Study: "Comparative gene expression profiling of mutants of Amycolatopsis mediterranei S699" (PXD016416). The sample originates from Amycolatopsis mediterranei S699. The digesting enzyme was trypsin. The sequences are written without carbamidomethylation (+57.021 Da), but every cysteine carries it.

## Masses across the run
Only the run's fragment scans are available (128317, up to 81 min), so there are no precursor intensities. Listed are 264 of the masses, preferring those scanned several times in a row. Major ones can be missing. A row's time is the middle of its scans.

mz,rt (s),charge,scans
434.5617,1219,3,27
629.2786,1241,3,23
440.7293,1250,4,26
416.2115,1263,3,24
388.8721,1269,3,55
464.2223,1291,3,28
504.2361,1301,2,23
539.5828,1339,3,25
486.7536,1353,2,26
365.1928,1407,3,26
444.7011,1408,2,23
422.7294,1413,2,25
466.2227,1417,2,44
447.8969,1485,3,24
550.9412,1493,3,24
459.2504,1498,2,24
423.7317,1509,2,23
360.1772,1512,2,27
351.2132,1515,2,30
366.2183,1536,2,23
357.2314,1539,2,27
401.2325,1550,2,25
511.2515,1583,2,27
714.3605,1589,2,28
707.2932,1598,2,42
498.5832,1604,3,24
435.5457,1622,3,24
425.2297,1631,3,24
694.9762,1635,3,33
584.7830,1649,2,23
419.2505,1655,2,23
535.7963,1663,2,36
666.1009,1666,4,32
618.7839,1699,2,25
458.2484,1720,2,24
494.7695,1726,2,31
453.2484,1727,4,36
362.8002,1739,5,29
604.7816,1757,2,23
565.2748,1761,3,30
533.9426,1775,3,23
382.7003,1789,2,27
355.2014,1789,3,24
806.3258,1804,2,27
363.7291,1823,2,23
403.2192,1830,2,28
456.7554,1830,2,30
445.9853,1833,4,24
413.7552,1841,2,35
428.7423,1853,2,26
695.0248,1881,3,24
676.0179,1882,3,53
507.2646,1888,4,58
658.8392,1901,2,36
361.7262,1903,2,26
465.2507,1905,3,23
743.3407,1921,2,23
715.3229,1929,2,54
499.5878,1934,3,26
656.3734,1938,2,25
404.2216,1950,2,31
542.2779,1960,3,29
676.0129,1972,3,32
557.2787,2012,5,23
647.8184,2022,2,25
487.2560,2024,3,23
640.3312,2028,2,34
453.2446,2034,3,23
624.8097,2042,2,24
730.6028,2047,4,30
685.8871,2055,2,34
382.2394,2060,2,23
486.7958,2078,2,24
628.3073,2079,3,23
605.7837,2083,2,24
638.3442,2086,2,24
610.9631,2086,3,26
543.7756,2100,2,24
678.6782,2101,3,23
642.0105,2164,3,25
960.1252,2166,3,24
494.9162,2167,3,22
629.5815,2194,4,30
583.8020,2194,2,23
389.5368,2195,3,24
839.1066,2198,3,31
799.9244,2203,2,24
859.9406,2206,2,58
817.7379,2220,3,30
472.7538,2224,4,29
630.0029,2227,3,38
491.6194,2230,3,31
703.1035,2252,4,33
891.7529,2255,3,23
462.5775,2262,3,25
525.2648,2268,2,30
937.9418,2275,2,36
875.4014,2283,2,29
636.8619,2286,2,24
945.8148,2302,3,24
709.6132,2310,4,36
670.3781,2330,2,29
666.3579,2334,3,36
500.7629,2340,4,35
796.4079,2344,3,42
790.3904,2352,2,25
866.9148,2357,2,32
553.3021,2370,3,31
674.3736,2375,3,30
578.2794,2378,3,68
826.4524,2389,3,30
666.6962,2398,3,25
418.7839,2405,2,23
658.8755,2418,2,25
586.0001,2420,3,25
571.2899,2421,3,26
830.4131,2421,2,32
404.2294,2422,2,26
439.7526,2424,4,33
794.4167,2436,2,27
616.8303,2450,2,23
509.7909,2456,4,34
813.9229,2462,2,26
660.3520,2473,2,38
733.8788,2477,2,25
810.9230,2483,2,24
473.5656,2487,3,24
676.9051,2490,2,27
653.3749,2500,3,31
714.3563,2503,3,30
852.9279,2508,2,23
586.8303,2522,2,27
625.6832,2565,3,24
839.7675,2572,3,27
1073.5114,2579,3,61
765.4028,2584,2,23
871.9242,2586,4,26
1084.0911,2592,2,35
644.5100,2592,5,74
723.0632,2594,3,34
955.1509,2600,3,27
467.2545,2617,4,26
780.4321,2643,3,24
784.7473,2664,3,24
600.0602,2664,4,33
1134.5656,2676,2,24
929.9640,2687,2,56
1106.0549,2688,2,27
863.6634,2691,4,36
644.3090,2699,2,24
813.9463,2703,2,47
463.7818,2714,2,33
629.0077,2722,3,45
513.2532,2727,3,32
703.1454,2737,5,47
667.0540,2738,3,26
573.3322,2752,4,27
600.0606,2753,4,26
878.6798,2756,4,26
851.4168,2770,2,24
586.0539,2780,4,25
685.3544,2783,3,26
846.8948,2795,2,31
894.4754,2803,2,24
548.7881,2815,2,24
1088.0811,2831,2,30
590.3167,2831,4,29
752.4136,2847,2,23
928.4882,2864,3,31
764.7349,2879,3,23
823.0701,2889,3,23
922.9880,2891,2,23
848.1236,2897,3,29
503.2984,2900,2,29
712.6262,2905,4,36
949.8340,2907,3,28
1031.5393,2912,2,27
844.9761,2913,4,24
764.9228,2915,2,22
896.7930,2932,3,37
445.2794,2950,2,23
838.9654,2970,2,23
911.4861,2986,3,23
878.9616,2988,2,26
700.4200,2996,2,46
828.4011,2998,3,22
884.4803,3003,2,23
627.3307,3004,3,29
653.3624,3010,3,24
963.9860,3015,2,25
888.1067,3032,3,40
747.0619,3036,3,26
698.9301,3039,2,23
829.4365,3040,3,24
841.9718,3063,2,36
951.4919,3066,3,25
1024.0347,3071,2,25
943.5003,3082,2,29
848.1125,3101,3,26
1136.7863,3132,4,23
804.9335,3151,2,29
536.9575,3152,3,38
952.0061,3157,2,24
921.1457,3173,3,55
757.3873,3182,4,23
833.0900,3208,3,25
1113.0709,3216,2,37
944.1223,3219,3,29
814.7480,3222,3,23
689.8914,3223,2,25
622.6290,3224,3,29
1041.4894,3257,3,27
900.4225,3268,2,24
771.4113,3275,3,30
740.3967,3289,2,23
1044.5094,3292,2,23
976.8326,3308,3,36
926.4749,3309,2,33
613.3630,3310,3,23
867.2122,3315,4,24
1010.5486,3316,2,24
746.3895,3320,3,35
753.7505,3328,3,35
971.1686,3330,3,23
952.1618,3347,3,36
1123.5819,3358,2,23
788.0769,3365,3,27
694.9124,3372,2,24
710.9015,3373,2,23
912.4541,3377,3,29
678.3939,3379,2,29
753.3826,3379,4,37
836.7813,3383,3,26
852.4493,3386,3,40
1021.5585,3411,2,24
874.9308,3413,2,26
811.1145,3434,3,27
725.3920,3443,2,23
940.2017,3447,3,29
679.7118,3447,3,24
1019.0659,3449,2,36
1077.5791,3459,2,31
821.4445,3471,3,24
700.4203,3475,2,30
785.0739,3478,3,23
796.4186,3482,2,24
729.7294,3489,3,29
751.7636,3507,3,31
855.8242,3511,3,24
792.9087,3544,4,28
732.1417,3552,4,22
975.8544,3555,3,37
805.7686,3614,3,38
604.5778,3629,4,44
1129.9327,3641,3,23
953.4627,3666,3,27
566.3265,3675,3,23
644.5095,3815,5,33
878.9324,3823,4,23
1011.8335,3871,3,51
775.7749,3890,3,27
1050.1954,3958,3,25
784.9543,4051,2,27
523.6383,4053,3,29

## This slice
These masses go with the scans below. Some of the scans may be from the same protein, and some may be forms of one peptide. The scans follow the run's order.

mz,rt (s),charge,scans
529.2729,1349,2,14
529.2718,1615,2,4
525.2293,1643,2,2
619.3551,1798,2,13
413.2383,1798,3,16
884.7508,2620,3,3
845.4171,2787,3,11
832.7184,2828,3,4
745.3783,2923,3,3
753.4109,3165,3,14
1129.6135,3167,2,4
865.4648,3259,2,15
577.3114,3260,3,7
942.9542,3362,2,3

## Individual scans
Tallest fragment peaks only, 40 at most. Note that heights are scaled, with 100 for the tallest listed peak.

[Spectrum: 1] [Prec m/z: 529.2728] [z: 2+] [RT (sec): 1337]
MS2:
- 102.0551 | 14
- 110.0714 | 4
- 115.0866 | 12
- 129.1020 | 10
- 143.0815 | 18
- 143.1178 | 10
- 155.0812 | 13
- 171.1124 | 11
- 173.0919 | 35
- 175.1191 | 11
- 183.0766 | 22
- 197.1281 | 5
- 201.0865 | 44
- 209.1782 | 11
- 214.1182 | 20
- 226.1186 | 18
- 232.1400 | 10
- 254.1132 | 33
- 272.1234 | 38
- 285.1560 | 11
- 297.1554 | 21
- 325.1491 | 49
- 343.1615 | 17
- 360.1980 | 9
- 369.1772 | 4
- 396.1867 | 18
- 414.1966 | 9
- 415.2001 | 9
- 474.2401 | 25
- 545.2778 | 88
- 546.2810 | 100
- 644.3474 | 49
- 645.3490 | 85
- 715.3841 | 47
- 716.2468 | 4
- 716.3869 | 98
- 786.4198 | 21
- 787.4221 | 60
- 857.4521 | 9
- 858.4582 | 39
Fragment assignments:
ion	m/z
y1 +R	175.1191
y2 +G	232.1400
y3 +Q	360.1980
y4 +N	474.2401
y5 +A	545.2778
y6 +V	644.3474
y7 +A	715.3841
y8 +A	786.4198
y9 +A	857.4521
b2 +EA	201.0865
b3 +A	272.1234
b4 +A	343.1615
b5 +A	414.1966
b2-H2O	183.0766
b3-H2O	254.1132
b4-H2O	325.1491
b5-H2O	396.1867
a1	102.0551
a2	173.0919
AA-CO internal	115.0866
AA internal	143.0815
AV-CO internal	143.1178
AV internal	171.1124
AAA internal	214.1182
VAN internal	285.1560
Likeliest peptide: EAAAAVANQGR
Match confidence: 99%
From: 2,3-bisphosphoglycerate-dependent phosphoglycerate mutase (gpmA, A0A9R0NQX3)

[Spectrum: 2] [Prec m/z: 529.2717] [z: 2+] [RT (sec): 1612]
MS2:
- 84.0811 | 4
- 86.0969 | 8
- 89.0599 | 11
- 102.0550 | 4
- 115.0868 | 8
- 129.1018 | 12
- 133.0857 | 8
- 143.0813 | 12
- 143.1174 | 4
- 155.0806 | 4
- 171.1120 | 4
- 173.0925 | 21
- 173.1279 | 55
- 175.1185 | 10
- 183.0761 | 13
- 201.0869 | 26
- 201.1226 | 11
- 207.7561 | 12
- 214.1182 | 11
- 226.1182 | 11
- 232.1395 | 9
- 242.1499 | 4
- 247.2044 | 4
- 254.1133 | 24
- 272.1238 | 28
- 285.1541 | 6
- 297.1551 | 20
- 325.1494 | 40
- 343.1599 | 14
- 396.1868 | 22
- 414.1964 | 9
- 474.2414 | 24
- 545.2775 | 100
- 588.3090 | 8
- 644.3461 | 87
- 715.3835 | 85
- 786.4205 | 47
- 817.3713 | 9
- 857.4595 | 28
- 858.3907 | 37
The same precursor as scan 1, but 5 min later. The peaks in common include that scan's y1, y2, y4, y5, y6, y7, y8 and y9.
Fragment assignments:
ion	m/z
y1 +R	175.1185
y2 +G	232.1395
y4 +NQ	474.2414
y5 +A	545.2775
y6 +V	644.3461
y7 +A	715.3835
y8 +A	786.4205
y9 +A	857.4595
b2 +EA	201.0869
b3 +A	272.1238
b4 +A	343.1599
b5 +A	414.1964
b2-H2O	183.0761
b3-H2O	254.1133
b4-H2O	325.1494
b5-H2O	396.1868
a1	102.0550
a2	173.0925
AA-CO internal	115.0868
AA internal	143.0813
AV-CO internal	143.1174
AV internal	171.1120
AAA internal	214.1182
AAV internal	242.1499
VAN internal	285.1541
Likeliest peptide: EAAAAVANQGR
Match confidence: 99%
From: 2,3-bisphosphoglycerate-dependent phosphoglycerate mutase (gpmA, A0A9R0NQX3)

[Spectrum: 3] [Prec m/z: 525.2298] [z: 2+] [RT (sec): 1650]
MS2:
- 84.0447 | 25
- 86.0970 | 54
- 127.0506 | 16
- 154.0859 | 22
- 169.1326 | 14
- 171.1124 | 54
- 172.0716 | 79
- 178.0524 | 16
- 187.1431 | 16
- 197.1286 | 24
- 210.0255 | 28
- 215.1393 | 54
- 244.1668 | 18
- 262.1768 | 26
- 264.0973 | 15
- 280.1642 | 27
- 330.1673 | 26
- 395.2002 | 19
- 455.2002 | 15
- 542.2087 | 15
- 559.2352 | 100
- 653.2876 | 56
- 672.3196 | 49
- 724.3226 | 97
Fragment assignments: nothing assigned
Likeliest peptide: no confident match

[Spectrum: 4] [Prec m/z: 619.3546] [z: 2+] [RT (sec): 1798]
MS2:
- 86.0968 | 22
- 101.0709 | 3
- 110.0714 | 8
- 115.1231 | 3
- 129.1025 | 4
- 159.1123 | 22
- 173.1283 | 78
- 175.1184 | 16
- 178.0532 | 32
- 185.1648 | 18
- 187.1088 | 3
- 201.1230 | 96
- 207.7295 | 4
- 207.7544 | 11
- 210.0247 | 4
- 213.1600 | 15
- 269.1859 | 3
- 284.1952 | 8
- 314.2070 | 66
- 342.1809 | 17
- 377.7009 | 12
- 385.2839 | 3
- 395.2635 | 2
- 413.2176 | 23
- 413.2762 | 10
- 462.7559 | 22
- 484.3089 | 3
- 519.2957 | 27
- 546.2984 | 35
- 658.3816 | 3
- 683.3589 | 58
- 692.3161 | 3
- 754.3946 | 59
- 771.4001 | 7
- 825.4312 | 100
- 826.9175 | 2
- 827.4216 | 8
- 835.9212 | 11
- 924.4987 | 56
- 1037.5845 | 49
Fragment assignments:
ion	m/z
y1 +R	175.1184
y5	546.2984
y6 +H	683.3589
y6^2+	342.1809
y7 +A	754.3946
y7^2+	377.7009
y8 +A	825.4312
y8^2+	413.2176
y9 +V	924.4987
y9^2+	462.7559
y10 +L	1037.5845
y10^2+	519.2957
b2 +TV	201.1230
b3 +L	314.2070
b4 +V	413.2762
b5 +A	484.3089
b4-H2O	395.2635
a2	173.1283
VL-CO internal	185.1648
VL internal	213.1600
LVA internal	284.1952
L/I immonium	86.0968
H immonium	110.0714
Likeliest peptide: TVLVAAHGNSLR
Match confidence: 99%
From: 2,3-bisphosphoglycerate-dependent phosphoglycerate mutase (gpmA, A0A9R0NQX3)

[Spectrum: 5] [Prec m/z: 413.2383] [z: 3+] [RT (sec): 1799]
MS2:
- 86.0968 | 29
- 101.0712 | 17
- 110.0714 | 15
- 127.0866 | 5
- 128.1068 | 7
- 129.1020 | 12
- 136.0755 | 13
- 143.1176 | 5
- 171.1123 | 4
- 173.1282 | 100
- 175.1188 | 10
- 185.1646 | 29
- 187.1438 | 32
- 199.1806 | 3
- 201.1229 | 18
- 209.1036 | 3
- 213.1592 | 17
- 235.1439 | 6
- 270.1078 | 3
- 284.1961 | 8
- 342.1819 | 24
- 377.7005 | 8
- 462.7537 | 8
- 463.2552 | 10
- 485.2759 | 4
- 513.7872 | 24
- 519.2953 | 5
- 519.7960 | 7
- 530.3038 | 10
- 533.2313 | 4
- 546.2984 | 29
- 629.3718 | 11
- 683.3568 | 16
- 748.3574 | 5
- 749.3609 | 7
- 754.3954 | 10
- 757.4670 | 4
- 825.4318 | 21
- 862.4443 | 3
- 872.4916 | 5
The same neutral mass as scan 4, at another charge and at about the same time. Recurring here: scan 4's y5, y6, y6^2+, y7, y7^2+, y8, y9^2+ and y10^2+.
Fragment assignments:
ion	m/z
y1 +R	175.1188
y5	546.2984
y6 +H	683.3568
y6^2+	342.1819
y7 +A	754.3954
y7^2+	377.7005
y8 +A	825.4318
y9^2+ +V	462.7537
y10^2+ +L	519.2953
b2 +TV	201.1229
a2	173.1282
VA-CO internal	143.1176
VA internal	171.1123
VL-CO internal	185.1646
AH internal	209.1036
VL internal	213.1592
LVA internal	284.1961
L/I immonium	86.0968
H immonium	110.0714
Likeliest peptide: TVLVAAHGNSLR
Match confidence: 99%
From: 2,3-bisphosphoglycerate-dependent phosphoglycerate mutase (gpmA, A0A9R0NQX3)

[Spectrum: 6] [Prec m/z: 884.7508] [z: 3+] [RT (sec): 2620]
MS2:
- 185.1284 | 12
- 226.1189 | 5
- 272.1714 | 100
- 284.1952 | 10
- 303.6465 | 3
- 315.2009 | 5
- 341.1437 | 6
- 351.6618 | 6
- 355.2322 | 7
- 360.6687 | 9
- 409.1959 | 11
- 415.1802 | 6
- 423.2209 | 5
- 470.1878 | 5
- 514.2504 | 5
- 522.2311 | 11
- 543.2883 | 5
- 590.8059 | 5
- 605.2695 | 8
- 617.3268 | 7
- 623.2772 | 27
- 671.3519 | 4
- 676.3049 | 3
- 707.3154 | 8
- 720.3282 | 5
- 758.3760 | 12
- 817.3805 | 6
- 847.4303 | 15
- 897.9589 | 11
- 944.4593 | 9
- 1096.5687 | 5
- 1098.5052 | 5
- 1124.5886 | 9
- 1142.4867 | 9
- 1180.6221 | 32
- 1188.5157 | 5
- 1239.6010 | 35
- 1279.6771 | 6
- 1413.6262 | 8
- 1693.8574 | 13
Fragment assignments:
ion	m/z
y2 +PR	272.1714
y5 +VGD	543.2883
y6 +Q	671.3519
y7 +S	758.3760
y8 +W	944.4593
y10 +DE	1188.5157
y12 +PQ	1413.6262
y12^2+	707.3154
b4	522.2311
b5 +T	623.2772
b6 +P	720.3282
b6^2+	360.6687
b7 +P	817.3805
b7^2+	409.1959
b10 +PPI	1124.5886
b11 +D	1239.6010
b5-H2O	605.2695
b6-H2O^2+	351.6618
PQ internal	226.1189
DPQ internal	341.1437
PPID internal	423.2209
PQDE internal	470.1878
PPPPID internal	617.3268
Likeliest peptide: RSYDTPPPPIDPQDEWSQVGDPR
Match confidence: 99%
From: 2,3-bisphosphoglycerate-dependent phosphoglycerate mutase (gpmA, A0A9R0NQX3)

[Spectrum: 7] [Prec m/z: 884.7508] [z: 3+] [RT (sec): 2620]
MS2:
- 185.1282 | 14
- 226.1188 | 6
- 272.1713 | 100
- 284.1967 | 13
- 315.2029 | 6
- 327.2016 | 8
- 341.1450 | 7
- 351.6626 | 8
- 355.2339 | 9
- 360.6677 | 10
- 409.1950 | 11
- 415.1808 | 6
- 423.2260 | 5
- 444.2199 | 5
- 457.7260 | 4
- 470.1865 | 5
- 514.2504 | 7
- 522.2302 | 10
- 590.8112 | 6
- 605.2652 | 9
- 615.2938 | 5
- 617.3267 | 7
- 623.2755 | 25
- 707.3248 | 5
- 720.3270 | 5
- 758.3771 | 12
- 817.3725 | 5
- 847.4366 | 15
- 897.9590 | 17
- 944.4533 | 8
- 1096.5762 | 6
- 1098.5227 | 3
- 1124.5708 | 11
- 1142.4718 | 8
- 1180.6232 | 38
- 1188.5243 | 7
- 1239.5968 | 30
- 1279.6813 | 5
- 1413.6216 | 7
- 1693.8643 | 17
Same precursor as scan 6 and at about the same time. Shared peaks include that scan's b10, b11, y2, y7, y8, y10, y12 and y12^2+.
Fragment assignments:
ion	m/z
y2 +PR	272.1713
y4 +GD	444.2199
y7 +SQV	758.3771
y8 +W	944.4533
y10 +DE	1188.5243
y12 +PQ	1413.6216
y12^2+	707.3248
b4	522.2302
b5 +T	623.2755
b6 +P	720.3270
b6^2+	360.6677
b7 +P	817.3725
b7^2+	409.1950
b8^2+ +P	457.7260
b10 +PI	1124.5708
b11 +D	1239.5968
b5-H2O	605.2652
b6-H2O^2+	351.6626
a10	1096.5762
PQ internal	226.1188
DPQ internal	341.1450
PPID internal	423.2260
PQDE internal	470.1865
PPPPID internal	617.3267
Likeliest peptide: RSYDTPPPPIDPQDEWSQVGDPR
Match confidence: 99%
From: 2,3-bisphosphoglycerate-dependent phosphoglycerate mutase (gpmA, A0A9R0NQX3)

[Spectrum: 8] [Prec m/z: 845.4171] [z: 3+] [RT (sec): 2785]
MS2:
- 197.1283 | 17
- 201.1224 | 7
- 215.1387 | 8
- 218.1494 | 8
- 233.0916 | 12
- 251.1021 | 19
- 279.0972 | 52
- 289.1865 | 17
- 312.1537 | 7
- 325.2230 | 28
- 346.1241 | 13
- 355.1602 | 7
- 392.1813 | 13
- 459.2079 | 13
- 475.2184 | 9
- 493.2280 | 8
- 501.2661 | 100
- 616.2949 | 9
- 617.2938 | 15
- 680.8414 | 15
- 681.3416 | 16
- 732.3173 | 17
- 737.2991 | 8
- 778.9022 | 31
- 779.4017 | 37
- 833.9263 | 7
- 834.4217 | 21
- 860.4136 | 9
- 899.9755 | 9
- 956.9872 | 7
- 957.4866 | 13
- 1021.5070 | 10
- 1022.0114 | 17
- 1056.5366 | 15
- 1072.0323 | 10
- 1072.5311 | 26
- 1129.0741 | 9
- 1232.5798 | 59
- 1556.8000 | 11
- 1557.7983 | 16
Fragment assignments:
ion	m/z
y2 +AK	218.1494
y3 +A	289.1865
y5 +PD	501.2661
y6 +D	616.2949
y12	1232.5798
y13^2+ +K	680.8414
y15 +PV	1556.8000
y15^2+	778.9022
y18^2+ +DLQ	956.9872
y19^2+ +E	1021.5070
y20^2+ +T	1072.0323
b2 +YD	279.0972
b3 +L	392.1813
b4 +T	493.2280
b6 +ED	737.2991
y2-NH3	201.1224
y16-H2O^2+	833.9263
y16-NH3^2+	834.4217
b4-H2O	475.2184
a2	251.1021
PV internal	197.1283
LT internal	215.1387
PVK internal	325.2230
TED internal	346.1241
PDAA internal	355.1602
DLTE internal	459.2079
PGGEYL internal	617.2938
y13^2+ isotope	681.3416
y15^2+ isotope	779.4017
y18^2+ isotope	957.4866
y19^2+ isotope	1022.0114
y15 isotope	1557.7983
Likeliest peptide: YDLTEDLQPVKPGGEYLDPDAAK
Match confidence: 99%
From: 2,3-bisphosphoglycerate-dependent phosphoglycerate mutase (gpmA, A0A9R0NQX3)

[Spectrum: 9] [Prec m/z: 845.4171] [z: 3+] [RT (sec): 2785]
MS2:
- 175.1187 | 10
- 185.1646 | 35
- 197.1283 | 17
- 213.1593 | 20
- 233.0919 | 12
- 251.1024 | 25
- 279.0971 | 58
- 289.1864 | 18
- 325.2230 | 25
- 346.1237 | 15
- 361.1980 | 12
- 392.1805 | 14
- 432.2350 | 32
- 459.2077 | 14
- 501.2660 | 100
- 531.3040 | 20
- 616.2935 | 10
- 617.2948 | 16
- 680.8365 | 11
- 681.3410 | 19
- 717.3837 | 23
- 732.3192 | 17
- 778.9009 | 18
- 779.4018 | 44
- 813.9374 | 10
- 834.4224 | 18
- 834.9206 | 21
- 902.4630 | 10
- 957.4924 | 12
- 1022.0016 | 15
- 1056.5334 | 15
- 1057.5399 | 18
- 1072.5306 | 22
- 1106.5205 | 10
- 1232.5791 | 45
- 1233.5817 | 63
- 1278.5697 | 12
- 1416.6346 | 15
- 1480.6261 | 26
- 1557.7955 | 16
Same precursor as scan 8 and at about the same time. Shared peaks include that scan's b2, b3, y3, y5, y6, y12, y13^2+ and y15^2+.
Fragment assignments:
ion	m/z
y3 +AAK	289.1864
y5 +PD	501.2660
y6 +D	616.2935
y12	1232.5791
y13^2+ +K	680.8365
y15^2+ +PV	778.9009
b2 +YD	279.0971
b3 +L	392.1805
y16-NH3^2+	834.4224
a2	251.1024
PVK internal	325.2230
TED internal	346.1237
DLTE internal	459.2077
PGGEYL internal	617.2948
y16-NH3^2+ isotope	834.9206
y12 isotope	1233.5817
Likeliest peptide: YDLTEDLQPVKPGGEYLDPDAAK
Match confidence: 90%
From: 2,3-bisphosphoglycerate-dependent phosphoglycerate mutase (gpmA, A0A9R0NQX3)

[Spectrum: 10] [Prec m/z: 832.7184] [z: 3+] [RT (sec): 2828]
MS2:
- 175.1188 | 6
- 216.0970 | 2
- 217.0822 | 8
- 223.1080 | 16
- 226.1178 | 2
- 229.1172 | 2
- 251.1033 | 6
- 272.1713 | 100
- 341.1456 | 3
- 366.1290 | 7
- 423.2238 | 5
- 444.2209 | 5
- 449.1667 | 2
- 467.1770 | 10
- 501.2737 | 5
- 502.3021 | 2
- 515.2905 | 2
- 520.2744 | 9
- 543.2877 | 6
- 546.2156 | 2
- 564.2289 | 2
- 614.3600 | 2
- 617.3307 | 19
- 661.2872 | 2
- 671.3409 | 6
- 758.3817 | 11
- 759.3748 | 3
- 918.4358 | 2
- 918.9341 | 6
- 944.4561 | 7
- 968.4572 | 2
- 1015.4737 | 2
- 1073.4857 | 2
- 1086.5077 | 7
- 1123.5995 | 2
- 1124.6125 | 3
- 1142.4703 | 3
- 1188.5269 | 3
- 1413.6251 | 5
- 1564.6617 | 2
Relative to scan 6, the neutral mass is about 156.10 Da lighter. The peaks in common include scan 6's y2, y5, y6, y7, y8, y10 and y12. Shifted by that mass: scan 6's b4 to 366.1290 (b3 here), b5 to 467.1770 (b4 here), b6 to 564.2289 (b5 here), b7 to 661.2872 (b6 here).
Fragment assignments:
ion	m/z
y1 +R	175.1188
y2 +P	272.1713
y4 +GD	444.2209
y5 +V	543.2877
y6 +Q	671.3409
y7 +S	758.3817
y8 +W	944.4561
y9 +E	1073.4857
y10 +D	1188.5269
y12 +PQ	1413.6251
y16^2+	918.4358
y18^2+ +PP	1015.4737
b2 +SY	251.1033
b3 +D	366.1290
b4 +T	467.1770
b5 +P	564.2289
b6 +P	661.2872
b9 +PPI	968.4572
b4-H2O	449.1667
b5-H2O	546.2156
a2	223.1080
SQ internal	216.0970
DT internal	217.0822
PQ internal	226.1178
ID internal	229.1172
DPQ internal	341.1456
PPID internal	423.2238
PPPPI internal	502.3021
PPPID internal	520.2744
PPPPID internal	617.3307
Likeliest peptide: SYDTPPPPIDPQDEWSQVGDPR
Match confidence: 99%
From: 2,3-bisphosphoglycerate-dependent phosphoglycerate mutase (gpmA, A0A9R0NQX3)

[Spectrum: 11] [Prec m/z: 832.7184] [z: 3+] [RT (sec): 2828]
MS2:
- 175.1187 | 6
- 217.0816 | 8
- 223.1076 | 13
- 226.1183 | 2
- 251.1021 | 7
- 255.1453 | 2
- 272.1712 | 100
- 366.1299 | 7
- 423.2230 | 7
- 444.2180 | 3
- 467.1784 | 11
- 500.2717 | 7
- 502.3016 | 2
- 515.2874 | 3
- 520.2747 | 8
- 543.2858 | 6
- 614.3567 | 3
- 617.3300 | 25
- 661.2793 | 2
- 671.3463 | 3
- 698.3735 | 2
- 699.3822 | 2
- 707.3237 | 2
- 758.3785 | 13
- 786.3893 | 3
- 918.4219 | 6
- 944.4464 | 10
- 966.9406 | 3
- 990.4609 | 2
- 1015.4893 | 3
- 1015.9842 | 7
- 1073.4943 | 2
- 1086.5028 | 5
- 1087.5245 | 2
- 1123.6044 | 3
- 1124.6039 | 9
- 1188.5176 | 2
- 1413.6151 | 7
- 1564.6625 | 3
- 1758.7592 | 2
Same precursor as scan 10 and at about the same time. Shared peaks include scan 10's y6, y7, y8, y9, y10, y12, y16^2+ and y18^2+.
Fragment assignments:
ion	m/z
y1 +R	175.1187
y2 +P	272.1712
y4 +GD	444.2180
y5 +V	543.2858
y6 +Q	671.3463
y7 +S	758.3785
y8 +W	944.4464
y9 +E	1073.4943
y10 +D	1188.5176
y12 +PQ	1413.6151
y12^2+	707.3237
y16^2+	918.4219
y17^2+ +P	966.9406
y18^2+ +P	1015.4893
b2 +SY	251.1021
b3 +D	366.1299
b4 +T	467.1784
b6 +PP	661.2793
y2-NH3	255.1453
a2	223.1076
DT internal	217.0816
PQ internal	226.1183
PPID internal	423.2230
PPPPI internal	502.3016
PPPID internal	520.2747
PPPPID internal	617.3300
y18^2+ isotope	1015.9842
Likeliest peptide: SYDTPPPPIDPQDEWSQVGDPR
Match confidence: 99%
From: 2,3-bisphosphoglycerate-dependent phosphoglycerate mutase (gpmA, A0A9R0NQX3)

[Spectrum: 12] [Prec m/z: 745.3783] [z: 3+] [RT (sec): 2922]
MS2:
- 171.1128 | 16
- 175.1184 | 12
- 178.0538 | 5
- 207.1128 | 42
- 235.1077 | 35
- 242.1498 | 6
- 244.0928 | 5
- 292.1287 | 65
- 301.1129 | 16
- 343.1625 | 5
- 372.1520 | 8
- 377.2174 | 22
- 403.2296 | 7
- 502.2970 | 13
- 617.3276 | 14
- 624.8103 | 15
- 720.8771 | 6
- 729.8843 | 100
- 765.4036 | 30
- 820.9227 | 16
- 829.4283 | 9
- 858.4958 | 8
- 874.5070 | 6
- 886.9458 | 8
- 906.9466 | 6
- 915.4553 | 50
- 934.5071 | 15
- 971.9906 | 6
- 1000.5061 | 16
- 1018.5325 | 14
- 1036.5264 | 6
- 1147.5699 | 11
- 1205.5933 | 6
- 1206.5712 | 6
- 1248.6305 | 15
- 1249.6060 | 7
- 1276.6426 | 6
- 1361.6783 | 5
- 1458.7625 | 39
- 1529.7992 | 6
Fragment assignments:
ion	m/z
y1 +R	175.1184
y3 +VE	403.2296
y4 +V	502.2970
y5 +D	617.3276
y7 +LK	858.4958
y8 +C	1018.5325
y9 +E	1147.5699
y10 +T	1248.6305
y10^2+	624.8103
y12 +PL	1458.7625
y12^2+	729.8843
y13 +A	1529.7992
y13^2+	765.4036
y14^2+ +Q	829.4283
y15^2+ +D	886.9458
y16^2+ +G	915.4553
y17^2+ +L	971.9906
y18^2+ +G	1000.5061
b2 +YA	235.1077
b3 +G	292.1287
y12-H2O^2+	720.8771
y14-NH3^2+	820.9227
y16-NH3^2+	906.9466
a2	207.1128
GL internal	171.1128
AGL internal	242.1498
DQ internal	244.0928
GDQ internal	301.1129
GLGD internal	343.1625
GDQA internal	372.1520
Likeliest peptide: YAGLGDQAPLTECLKDVVER
Match confidence: 99%
From: 2,3-bisphosphoglycerate-dependent phosphoglycerate mutase (gpmA, A0A9R0NQX3)

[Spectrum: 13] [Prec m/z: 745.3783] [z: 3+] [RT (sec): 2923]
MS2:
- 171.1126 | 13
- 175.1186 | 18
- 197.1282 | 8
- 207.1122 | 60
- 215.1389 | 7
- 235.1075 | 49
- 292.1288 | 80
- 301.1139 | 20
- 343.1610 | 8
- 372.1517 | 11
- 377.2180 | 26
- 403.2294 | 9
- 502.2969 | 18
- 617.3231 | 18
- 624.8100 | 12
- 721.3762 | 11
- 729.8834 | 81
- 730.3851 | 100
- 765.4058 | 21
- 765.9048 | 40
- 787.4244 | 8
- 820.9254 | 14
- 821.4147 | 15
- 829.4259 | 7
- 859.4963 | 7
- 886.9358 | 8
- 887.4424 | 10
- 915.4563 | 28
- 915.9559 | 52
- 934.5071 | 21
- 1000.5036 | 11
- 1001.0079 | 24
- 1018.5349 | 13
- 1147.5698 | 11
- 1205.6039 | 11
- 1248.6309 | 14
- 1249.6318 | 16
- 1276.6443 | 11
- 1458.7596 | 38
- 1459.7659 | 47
The same precursor as scan 12 and at about the same time. The peaks in common include that scan's y10^2+, y12, y12^2+, y13^2+, y14^2+, y15^2+, y16^2+ and y18^2+.
Fragment assignments:
ion	m/z
y1 +R	175.1186
y3 +VE	403.2294
y4 +V	502.2969
y5 +D	617.3231
y8 +CLK	1018.5349
y9 +E	1147.5698
y10 +T	1248.6309
y10^2+	624.8100
y12 +PL	1458.7596
y12^2+	729.8834
y13^2+ +A	765.4058
y14^2+ +Q	829.4259
y15^2+ +D	886.9358
y16^2+ +G	915.4563
y18^2+ +GL	1000.5036
b2 +YA	235.1075
b3 +G	292.1288
y12-NH3^2+	721.3762
y14-NH3^2+	820.9254
a2	207.1122
GL internal	171.1126
LT-H2O internal	197.1282
LT internal	215.1389
GDQ internal	301.1139
GLGD internal	343.1610
GDQA internal	372.1517
y12^2+ isotope	730.3851
y15^2+ isotope	887.4424
y16^2+ isotope	915.9559
y18^2+ isotope	1001.0079
y10 isotope	1249.6318
y12 isotope	1459.7659
Likeliest peptide: YAGLGDQAPLTECLKDVVER
Match confidence: 99%
From: 2,3-bisphosphoglycerate-dependent phosphoglycerate mutase (gpmA, A0A9R0NQX3)

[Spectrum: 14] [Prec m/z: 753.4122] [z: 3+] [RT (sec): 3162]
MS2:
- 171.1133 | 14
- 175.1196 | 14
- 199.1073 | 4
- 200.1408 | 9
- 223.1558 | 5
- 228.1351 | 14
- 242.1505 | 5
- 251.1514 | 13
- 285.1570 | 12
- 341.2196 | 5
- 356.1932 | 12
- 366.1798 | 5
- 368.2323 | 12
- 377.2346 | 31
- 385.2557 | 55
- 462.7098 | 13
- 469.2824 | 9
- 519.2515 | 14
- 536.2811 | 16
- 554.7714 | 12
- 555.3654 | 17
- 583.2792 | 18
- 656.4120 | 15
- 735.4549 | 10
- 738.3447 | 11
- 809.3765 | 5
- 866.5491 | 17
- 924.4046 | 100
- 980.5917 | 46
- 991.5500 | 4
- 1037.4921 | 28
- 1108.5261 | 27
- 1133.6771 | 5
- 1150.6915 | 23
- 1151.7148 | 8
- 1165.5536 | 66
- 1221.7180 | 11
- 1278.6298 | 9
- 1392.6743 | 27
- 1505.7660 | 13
Fragment assignments:
ion	m/z
y1 +R	175.1196
y3 +PL	385.2557
y5 +GI	555.3654
y6 +T	656.4120
y7^2+ +P	377.2346
y8 +I	866.5491
y9 +N	980.5917
y11 +GL	1150.6915
y12 +A	1221.7180
b2 +HL	251.1514
b3 +D	366.1798
b5 +GI	536.2811
b7 +SD	738.3447
b8 +A	809.3765
b9 +D	924.4046
b9^2+	462.7098
b10 +I	1037.4921
b10^2+	519.2515
b11 +A	1108.5261
b11^2+	554.7714
b12 +G	1165.5536
b12^2+	583.2792
b13 +L	1278.6298
b14 +N	1392.6743
b15 +I	1505.7660
y3-NH3	368.2323
y7-H2O	735.4549
y11-NH3	1133.6771
a2	223.1558
GI internal	171.1133
PT internal	199.1073
LN-CO internal	200.1408
LN internal	228.1351
IAG internal	242.1505
GLN internal	285.1570
LNI internal	341.2196
AGLN internal	356.1932
Likeliest peptide: HLDGISDADIAGLNIPTGIPLR
Match confidence: 99%
From: 2,3-bisphosphoglycerate-dependent phosphoglycerate mutase (gpmA, A0A9R0NQX3)

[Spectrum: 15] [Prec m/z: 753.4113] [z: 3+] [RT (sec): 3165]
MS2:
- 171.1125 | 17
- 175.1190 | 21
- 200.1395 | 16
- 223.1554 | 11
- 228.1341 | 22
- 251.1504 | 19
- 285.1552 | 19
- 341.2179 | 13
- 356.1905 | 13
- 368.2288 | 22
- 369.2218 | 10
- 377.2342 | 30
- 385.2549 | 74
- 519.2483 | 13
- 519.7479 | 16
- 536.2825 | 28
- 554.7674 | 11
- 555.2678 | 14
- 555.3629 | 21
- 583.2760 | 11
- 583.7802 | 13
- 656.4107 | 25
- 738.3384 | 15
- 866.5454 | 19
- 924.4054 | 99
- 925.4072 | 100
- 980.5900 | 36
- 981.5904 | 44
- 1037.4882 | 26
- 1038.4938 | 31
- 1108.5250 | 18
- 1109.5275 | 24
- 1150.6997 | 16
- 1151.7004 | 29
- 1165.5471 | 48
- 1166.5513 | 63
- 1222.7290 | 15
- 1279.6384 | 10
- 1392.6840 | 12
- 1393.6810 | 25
Same precursor as scan 14 and at about the same time. Shared peaks include scan 14's y1, y3, y5, y6, y7^2+, y8, y9 and y11.
Fragment assignments:
ion	m/z
y1 +R	175.1190
y3 +PL	385.2549
y5 +GI	555.3629
y6 +T	656.4107
y7^2+ +P	377.2342
y8 +I	866.5454
y9 +N	980.5900
y11 +GL	1150.6997
b2 +HL	251.1504
b5 +DGI	536.2825
b7 +SD	738.3384
b9 +AD	924.4054
b10 +I	1037.4882
b10^2+	519.2483
b11 +A	1108.5250
b11^2+	554.7674
b12 +G	1165.5471
b12^2+	583.2760
b14 +LN	1392.6840
y3-NH3	368.2288
a2	223.1554
GI internal	171.1125
LN-CO internal	200.1395
LN internal	228.1341
GLN internal	285.1552
LNI internal	341.2179
AGLN internal	356.1905
b10^2+ isotope	519.7479
b11^2+ isotope	555.2678
b12^2+ isotope	583.7802
b9 isotope	925.4072
y9 isotope	981.5904
b10 isotope	1038.4938
b11 isotope	1109.5275
b12 isotope	1166.5513
Likeliest peptide: HLDGISDADIAGLNIPTGIPLR
Match confidence: 99%
From: 2,3-bisphosphoglycerate-dependent phosphoglycerate mutase (gpmA, A0A9R0NQX3)

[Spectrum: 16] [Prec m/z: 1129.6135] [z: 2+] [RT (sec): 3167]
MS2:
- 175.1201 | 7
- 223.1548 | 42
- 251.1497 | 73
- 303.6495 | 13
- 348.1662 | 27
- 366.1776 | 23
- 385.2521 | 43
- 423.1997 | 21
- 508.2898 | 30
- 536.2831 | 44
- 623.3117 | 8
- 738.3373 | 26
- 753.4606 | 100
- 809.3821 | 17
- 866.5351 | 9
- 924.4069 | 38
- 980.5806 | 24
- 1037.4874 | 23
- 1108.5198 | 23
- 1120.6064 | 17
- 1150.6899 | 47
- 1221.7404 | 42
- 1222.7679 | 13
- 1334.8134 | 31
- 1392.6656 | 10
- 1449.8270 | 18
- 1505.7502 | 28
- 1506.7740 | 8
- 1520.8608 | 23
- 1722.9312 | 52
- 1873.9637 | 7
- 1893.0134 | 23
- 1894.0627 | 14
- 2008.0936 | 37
Same neutral mass as scan 15, at another charge and at about the same time. Recurring here: that scan's b10, b11, b14, y1, y3, y8, y9 and y11.
Fragment assignments:
ion	m/z
y1 +R	175.1201
y3 +PL	385.2521
y7	753.4606
y8 +I	866.5351
y9 +N	980.5806
y11 +GL	1150.6899
y12 +A	1221.7404
y13 +I	1334.8134
y14 +D	1449.8270
y15 +A	1520.8608
y17 +SD	1722.9312
y19 +GI	1893.0134
y20 +D	2008.0936
b2 +HL	251.1497
b3 +D	366.1776
b4 +G	423.1997
b5 +I	536.2831
b6 +S	623.3117
b7 +D	738.3373
b8 +A	809.3821
b9 +D	924.4069
b10 +I	1037.4874
b11 +A	1108.5198
b14 +GLN	1392.6656
b15 +I	1505.7502
b19	1873.9637
b3-H2O	348.1662
a2	223.1548
a5	508.2898
precursor-H2O^2+	1120.6064
Likeliest peptide: HLDGISDADIAGLNIPTGIPLR
Match confidence: 99%
From: 2,3-bisphosphoglycerate-dependent phosphoglycerate mutase (gpmA, A0A9R0NQX3)

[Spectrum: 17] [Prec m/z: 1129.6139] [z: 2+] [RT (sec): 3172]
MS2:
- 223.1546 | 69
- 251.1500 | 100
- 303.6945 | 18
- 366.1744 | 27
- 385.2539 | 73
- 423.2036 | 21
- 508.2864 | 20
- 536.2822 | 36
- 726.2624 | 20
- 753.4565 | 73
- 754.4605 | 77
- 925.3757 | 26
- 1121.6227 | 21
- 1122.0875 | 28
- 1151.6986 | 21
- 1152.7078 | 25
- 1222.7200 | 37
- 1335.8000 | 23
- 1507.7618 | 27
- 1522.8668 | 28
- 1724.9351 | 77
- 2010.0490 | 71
Same precursor as scan 16 and at about the same time. Shared peaks include scan 16's b2, b3, b4, b5, y3 and y7.
Fragment assignments:
ion	m/z
y3 +PLR	385.2539
y7	753.4565
b2 +HL	251.1500
b3 +D	366.1744
b4 +G	423.2036
b5 +I	536.2822
a2	223.1546
a5	508.2864
Likeliest peptide: HLDGISDADIAGLNIPTGIPLR
Match confidence: 90%
From: 2,3-bisphosphoglycerate-dependent phosphoglycerate mutase (gpmA, A0A9R0NQX3)

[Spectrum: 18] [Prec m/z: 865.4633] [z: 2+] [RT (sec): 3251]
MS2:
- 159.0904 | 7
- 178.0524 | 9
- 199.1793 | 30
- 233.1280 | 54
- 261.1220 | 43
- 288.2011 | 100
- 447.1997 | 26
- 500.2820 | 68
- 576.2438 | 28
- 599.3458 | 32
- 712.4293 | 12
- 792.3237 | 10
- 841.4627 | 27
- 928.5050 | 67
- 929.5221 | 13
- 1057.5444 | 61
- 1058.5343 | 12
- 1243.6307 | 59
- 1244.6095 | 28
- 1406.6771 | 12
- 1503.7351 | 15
Fragment assignments:
ion	m/z
y2 +LR	288.2011
y4 +PD	500.2820
y5 +V	599.3458
y6 +I	712.4293
y7 +E	841.4627
y8 +S	928.5050
y9 +E	1057.5444
y10 +W	1243.6307
y11 +Y	1406.6771
y12 +P	1503.7351
a2	199.1793
PY-CO internal	233.1280
PY internal	261.1220
PYW internal	447.1997
PYWE internal	576.2438
W immonium	159.0904
Likeliest peptide: LLPYWESEIVPDLR
Match confidence: 99%
From: 2,3-bisphosphoglycerate-dependent phosphoglycerate mutase (gpmA, A0A9R0NQX3)

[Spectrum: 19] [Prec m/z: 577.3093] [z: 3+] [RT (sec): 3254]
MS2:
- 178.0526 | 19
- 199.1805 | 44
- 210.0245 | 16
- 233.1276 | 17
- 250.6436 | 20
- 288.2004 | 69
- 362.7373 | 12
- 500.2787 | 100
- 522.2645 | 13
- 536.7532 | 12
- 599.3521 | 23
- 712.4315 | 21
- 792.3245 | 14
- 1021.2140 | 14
Same neutral mass as scan 18, in a different charge state and at about the same time. Recurring here: scan 18's y2, y4, y5 and y6.
Fragment assignments:
ion	m/z
y2 +LR	288.2004
y4 +PD	500.2787
y4^2+	250.6436
y5 +V	599.3521
y6 +I	712.4315
a2	199.1805
Likeliest peptide: LLPYWESEIVPDLR
Match confidence: 90%
From: 2,3-bisphosphoglycerate-dependent phosphoglycerate mutase (gpmA, A0A9R0NQX3)

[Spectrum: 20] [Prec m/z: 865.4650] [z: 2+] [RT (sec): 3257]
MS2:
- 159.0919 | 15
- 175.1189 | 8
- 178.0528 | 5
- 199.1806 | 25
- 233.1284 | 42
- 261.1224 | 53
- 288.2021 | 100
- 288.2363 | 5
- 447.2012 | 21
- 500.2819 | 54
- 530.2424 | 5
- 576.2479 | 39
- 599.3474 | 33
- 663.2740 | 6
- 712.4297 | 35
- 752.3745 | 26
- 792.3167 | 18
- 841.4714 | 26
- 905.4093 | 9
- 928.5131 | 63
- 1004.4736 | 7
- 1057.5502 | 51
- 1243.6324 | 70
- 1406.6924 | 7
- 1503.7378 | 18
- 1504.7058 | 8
Same precursor as scan 18 and at about the same time. Shared peaks include that scan's y5, y6, y7, y8, y9, y10, y11 and y12.
Fragment assignments:
ion	m/z
y1 +R	175.1189
y2 +L	288.2021
y4 +PD	500.2819
y5 +V	599.3474
y6 +I	712.4297
y7 +E	841.4714
y8 +S	928.5131
y9 +E	1057.5502
y10 +W	1243.6324
y11 +Y	1406.6924
y12 +P	1503.7378
y12^2+	752.3745
a2	199.1806
PY-CO internal	233.1284
PY internal	261.1224
PYW internal	447.2012
PYWE internal	576.2479
PYWES internal	663.2740
PYWESE internal	792.3167
W immonium	159.0919
Likeliest peptide: LLPYWESEIVPDLR
Match confidence: 99%
From: 2,3-bisphosphoglycerate-dependent phosphoglycerate mutase (gpmA, A0A9R0NQX3)

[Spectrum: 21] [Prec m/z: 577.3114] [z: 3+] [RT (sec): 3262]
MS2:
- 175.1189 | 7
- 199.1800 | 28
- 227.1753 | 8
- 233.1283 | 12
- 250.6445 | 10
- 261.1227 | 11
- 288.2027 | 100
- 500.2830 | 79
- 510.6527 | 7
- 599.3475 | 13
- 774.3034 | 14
Same neutral mass as scan 18, in a different charge state and at about the same time. Shared peaks include scan 18's y2, y4 and y5.
Fragment assignments:
ion	m/z
y1 +R	175.1189
y2 +L	288.2027
y4 +PD	500.2830
y4^2+	250.6445
y5 +V	599.3475
b2 +LL	227.1753
a2	199.1800
PY-CO internal	233.1283
PY internal	261.1227
Likeliest peptide: LLPYWESEIVPDLR
Match confidence: 90%
From: 2,3-bisphosphoglycerate-dependent phosphoglycerate mutase (gpmA, A0A9R0NQX3)

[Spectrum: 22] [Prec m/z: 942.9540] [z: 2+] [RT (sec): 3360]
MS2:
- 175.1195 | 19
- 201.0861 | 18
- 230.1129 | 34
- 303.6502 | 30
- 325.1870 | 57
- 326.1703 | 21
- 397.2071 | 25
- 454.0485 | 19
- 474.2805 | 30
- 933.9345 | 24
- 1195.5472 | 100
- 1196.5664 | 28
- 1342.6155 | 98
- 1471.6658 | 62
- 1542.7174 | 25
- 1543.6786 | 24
Fragment assignments:
ion	m/z
y1 +R	175.1195
y3 +LW	474.2805
y9	1195.5472
y10 +F	1342.6155
y11 +E	1471.6658
y12 +A	1542.7174
b2 +QT	230.1129
b3-H2O	325.1870
b3-NH3	326.1703
b4-NH3	397.2071
precursor-H2O^2+	933.9345
AE internal	201.0861
Likeliest peptide: QTLAEFGEEQFMLWR
Match confidence: 99%
From: 2,3-bisphosphoglycerate-dependent phosphoglycerate mutase (gpmA, A0A9R0NQX3)

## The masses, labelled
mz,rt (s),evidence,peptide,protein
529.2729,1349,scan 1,EAAAAVANQGR,gpmA
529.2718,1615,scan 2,EAAAAVANQGR,gpmA
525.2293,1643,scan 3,unassigned,-
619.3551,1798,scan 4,TVLVAAHGNSLR,gpmA
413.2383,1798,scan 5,TVLVAAHGNSLR,gpmA
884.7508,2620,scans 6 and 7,RSYDTPPPPIDPQDEWSQVGDPR,gpmA
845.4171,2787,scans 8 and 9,YDLTEDLQPVKPGGEYLDPDAAK,gpmA
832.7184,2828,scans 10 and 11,SYDTPPPPIDPQDEWSQVGDPR,gpmA
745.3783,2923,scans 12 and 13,YAGLGDQAPLTECLKDVVER,gpmA
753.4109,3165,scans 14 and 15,HLDGISDADIAGLNIPTGIPLR,gpmA
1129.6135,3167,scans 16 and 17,HLDGISDADIAGLNIPTGIPLR,gpmA
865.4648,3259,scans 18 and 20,LLPYWESEIVPDLR,gpmA
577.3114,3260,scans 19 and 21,LLPYWESEIVPDLR,gpmA
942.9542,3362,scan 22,QTLAEFGEEQFMLWR,gpmA

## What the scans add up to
- Scans 1, 2, 4, 5, 6, 7, 8, 9, 10, 11, 12, 13, 14, 15, 16, 17, 18, 19, 20, 21 and 22: 9 peptides of 2,3-bisphosphoglycerate-dependent phosphoglycerate mutase (gpmA, A0A9R0NQX3). These scans cover residues 103-174, 178-189 and 194-249 of its 249 residues.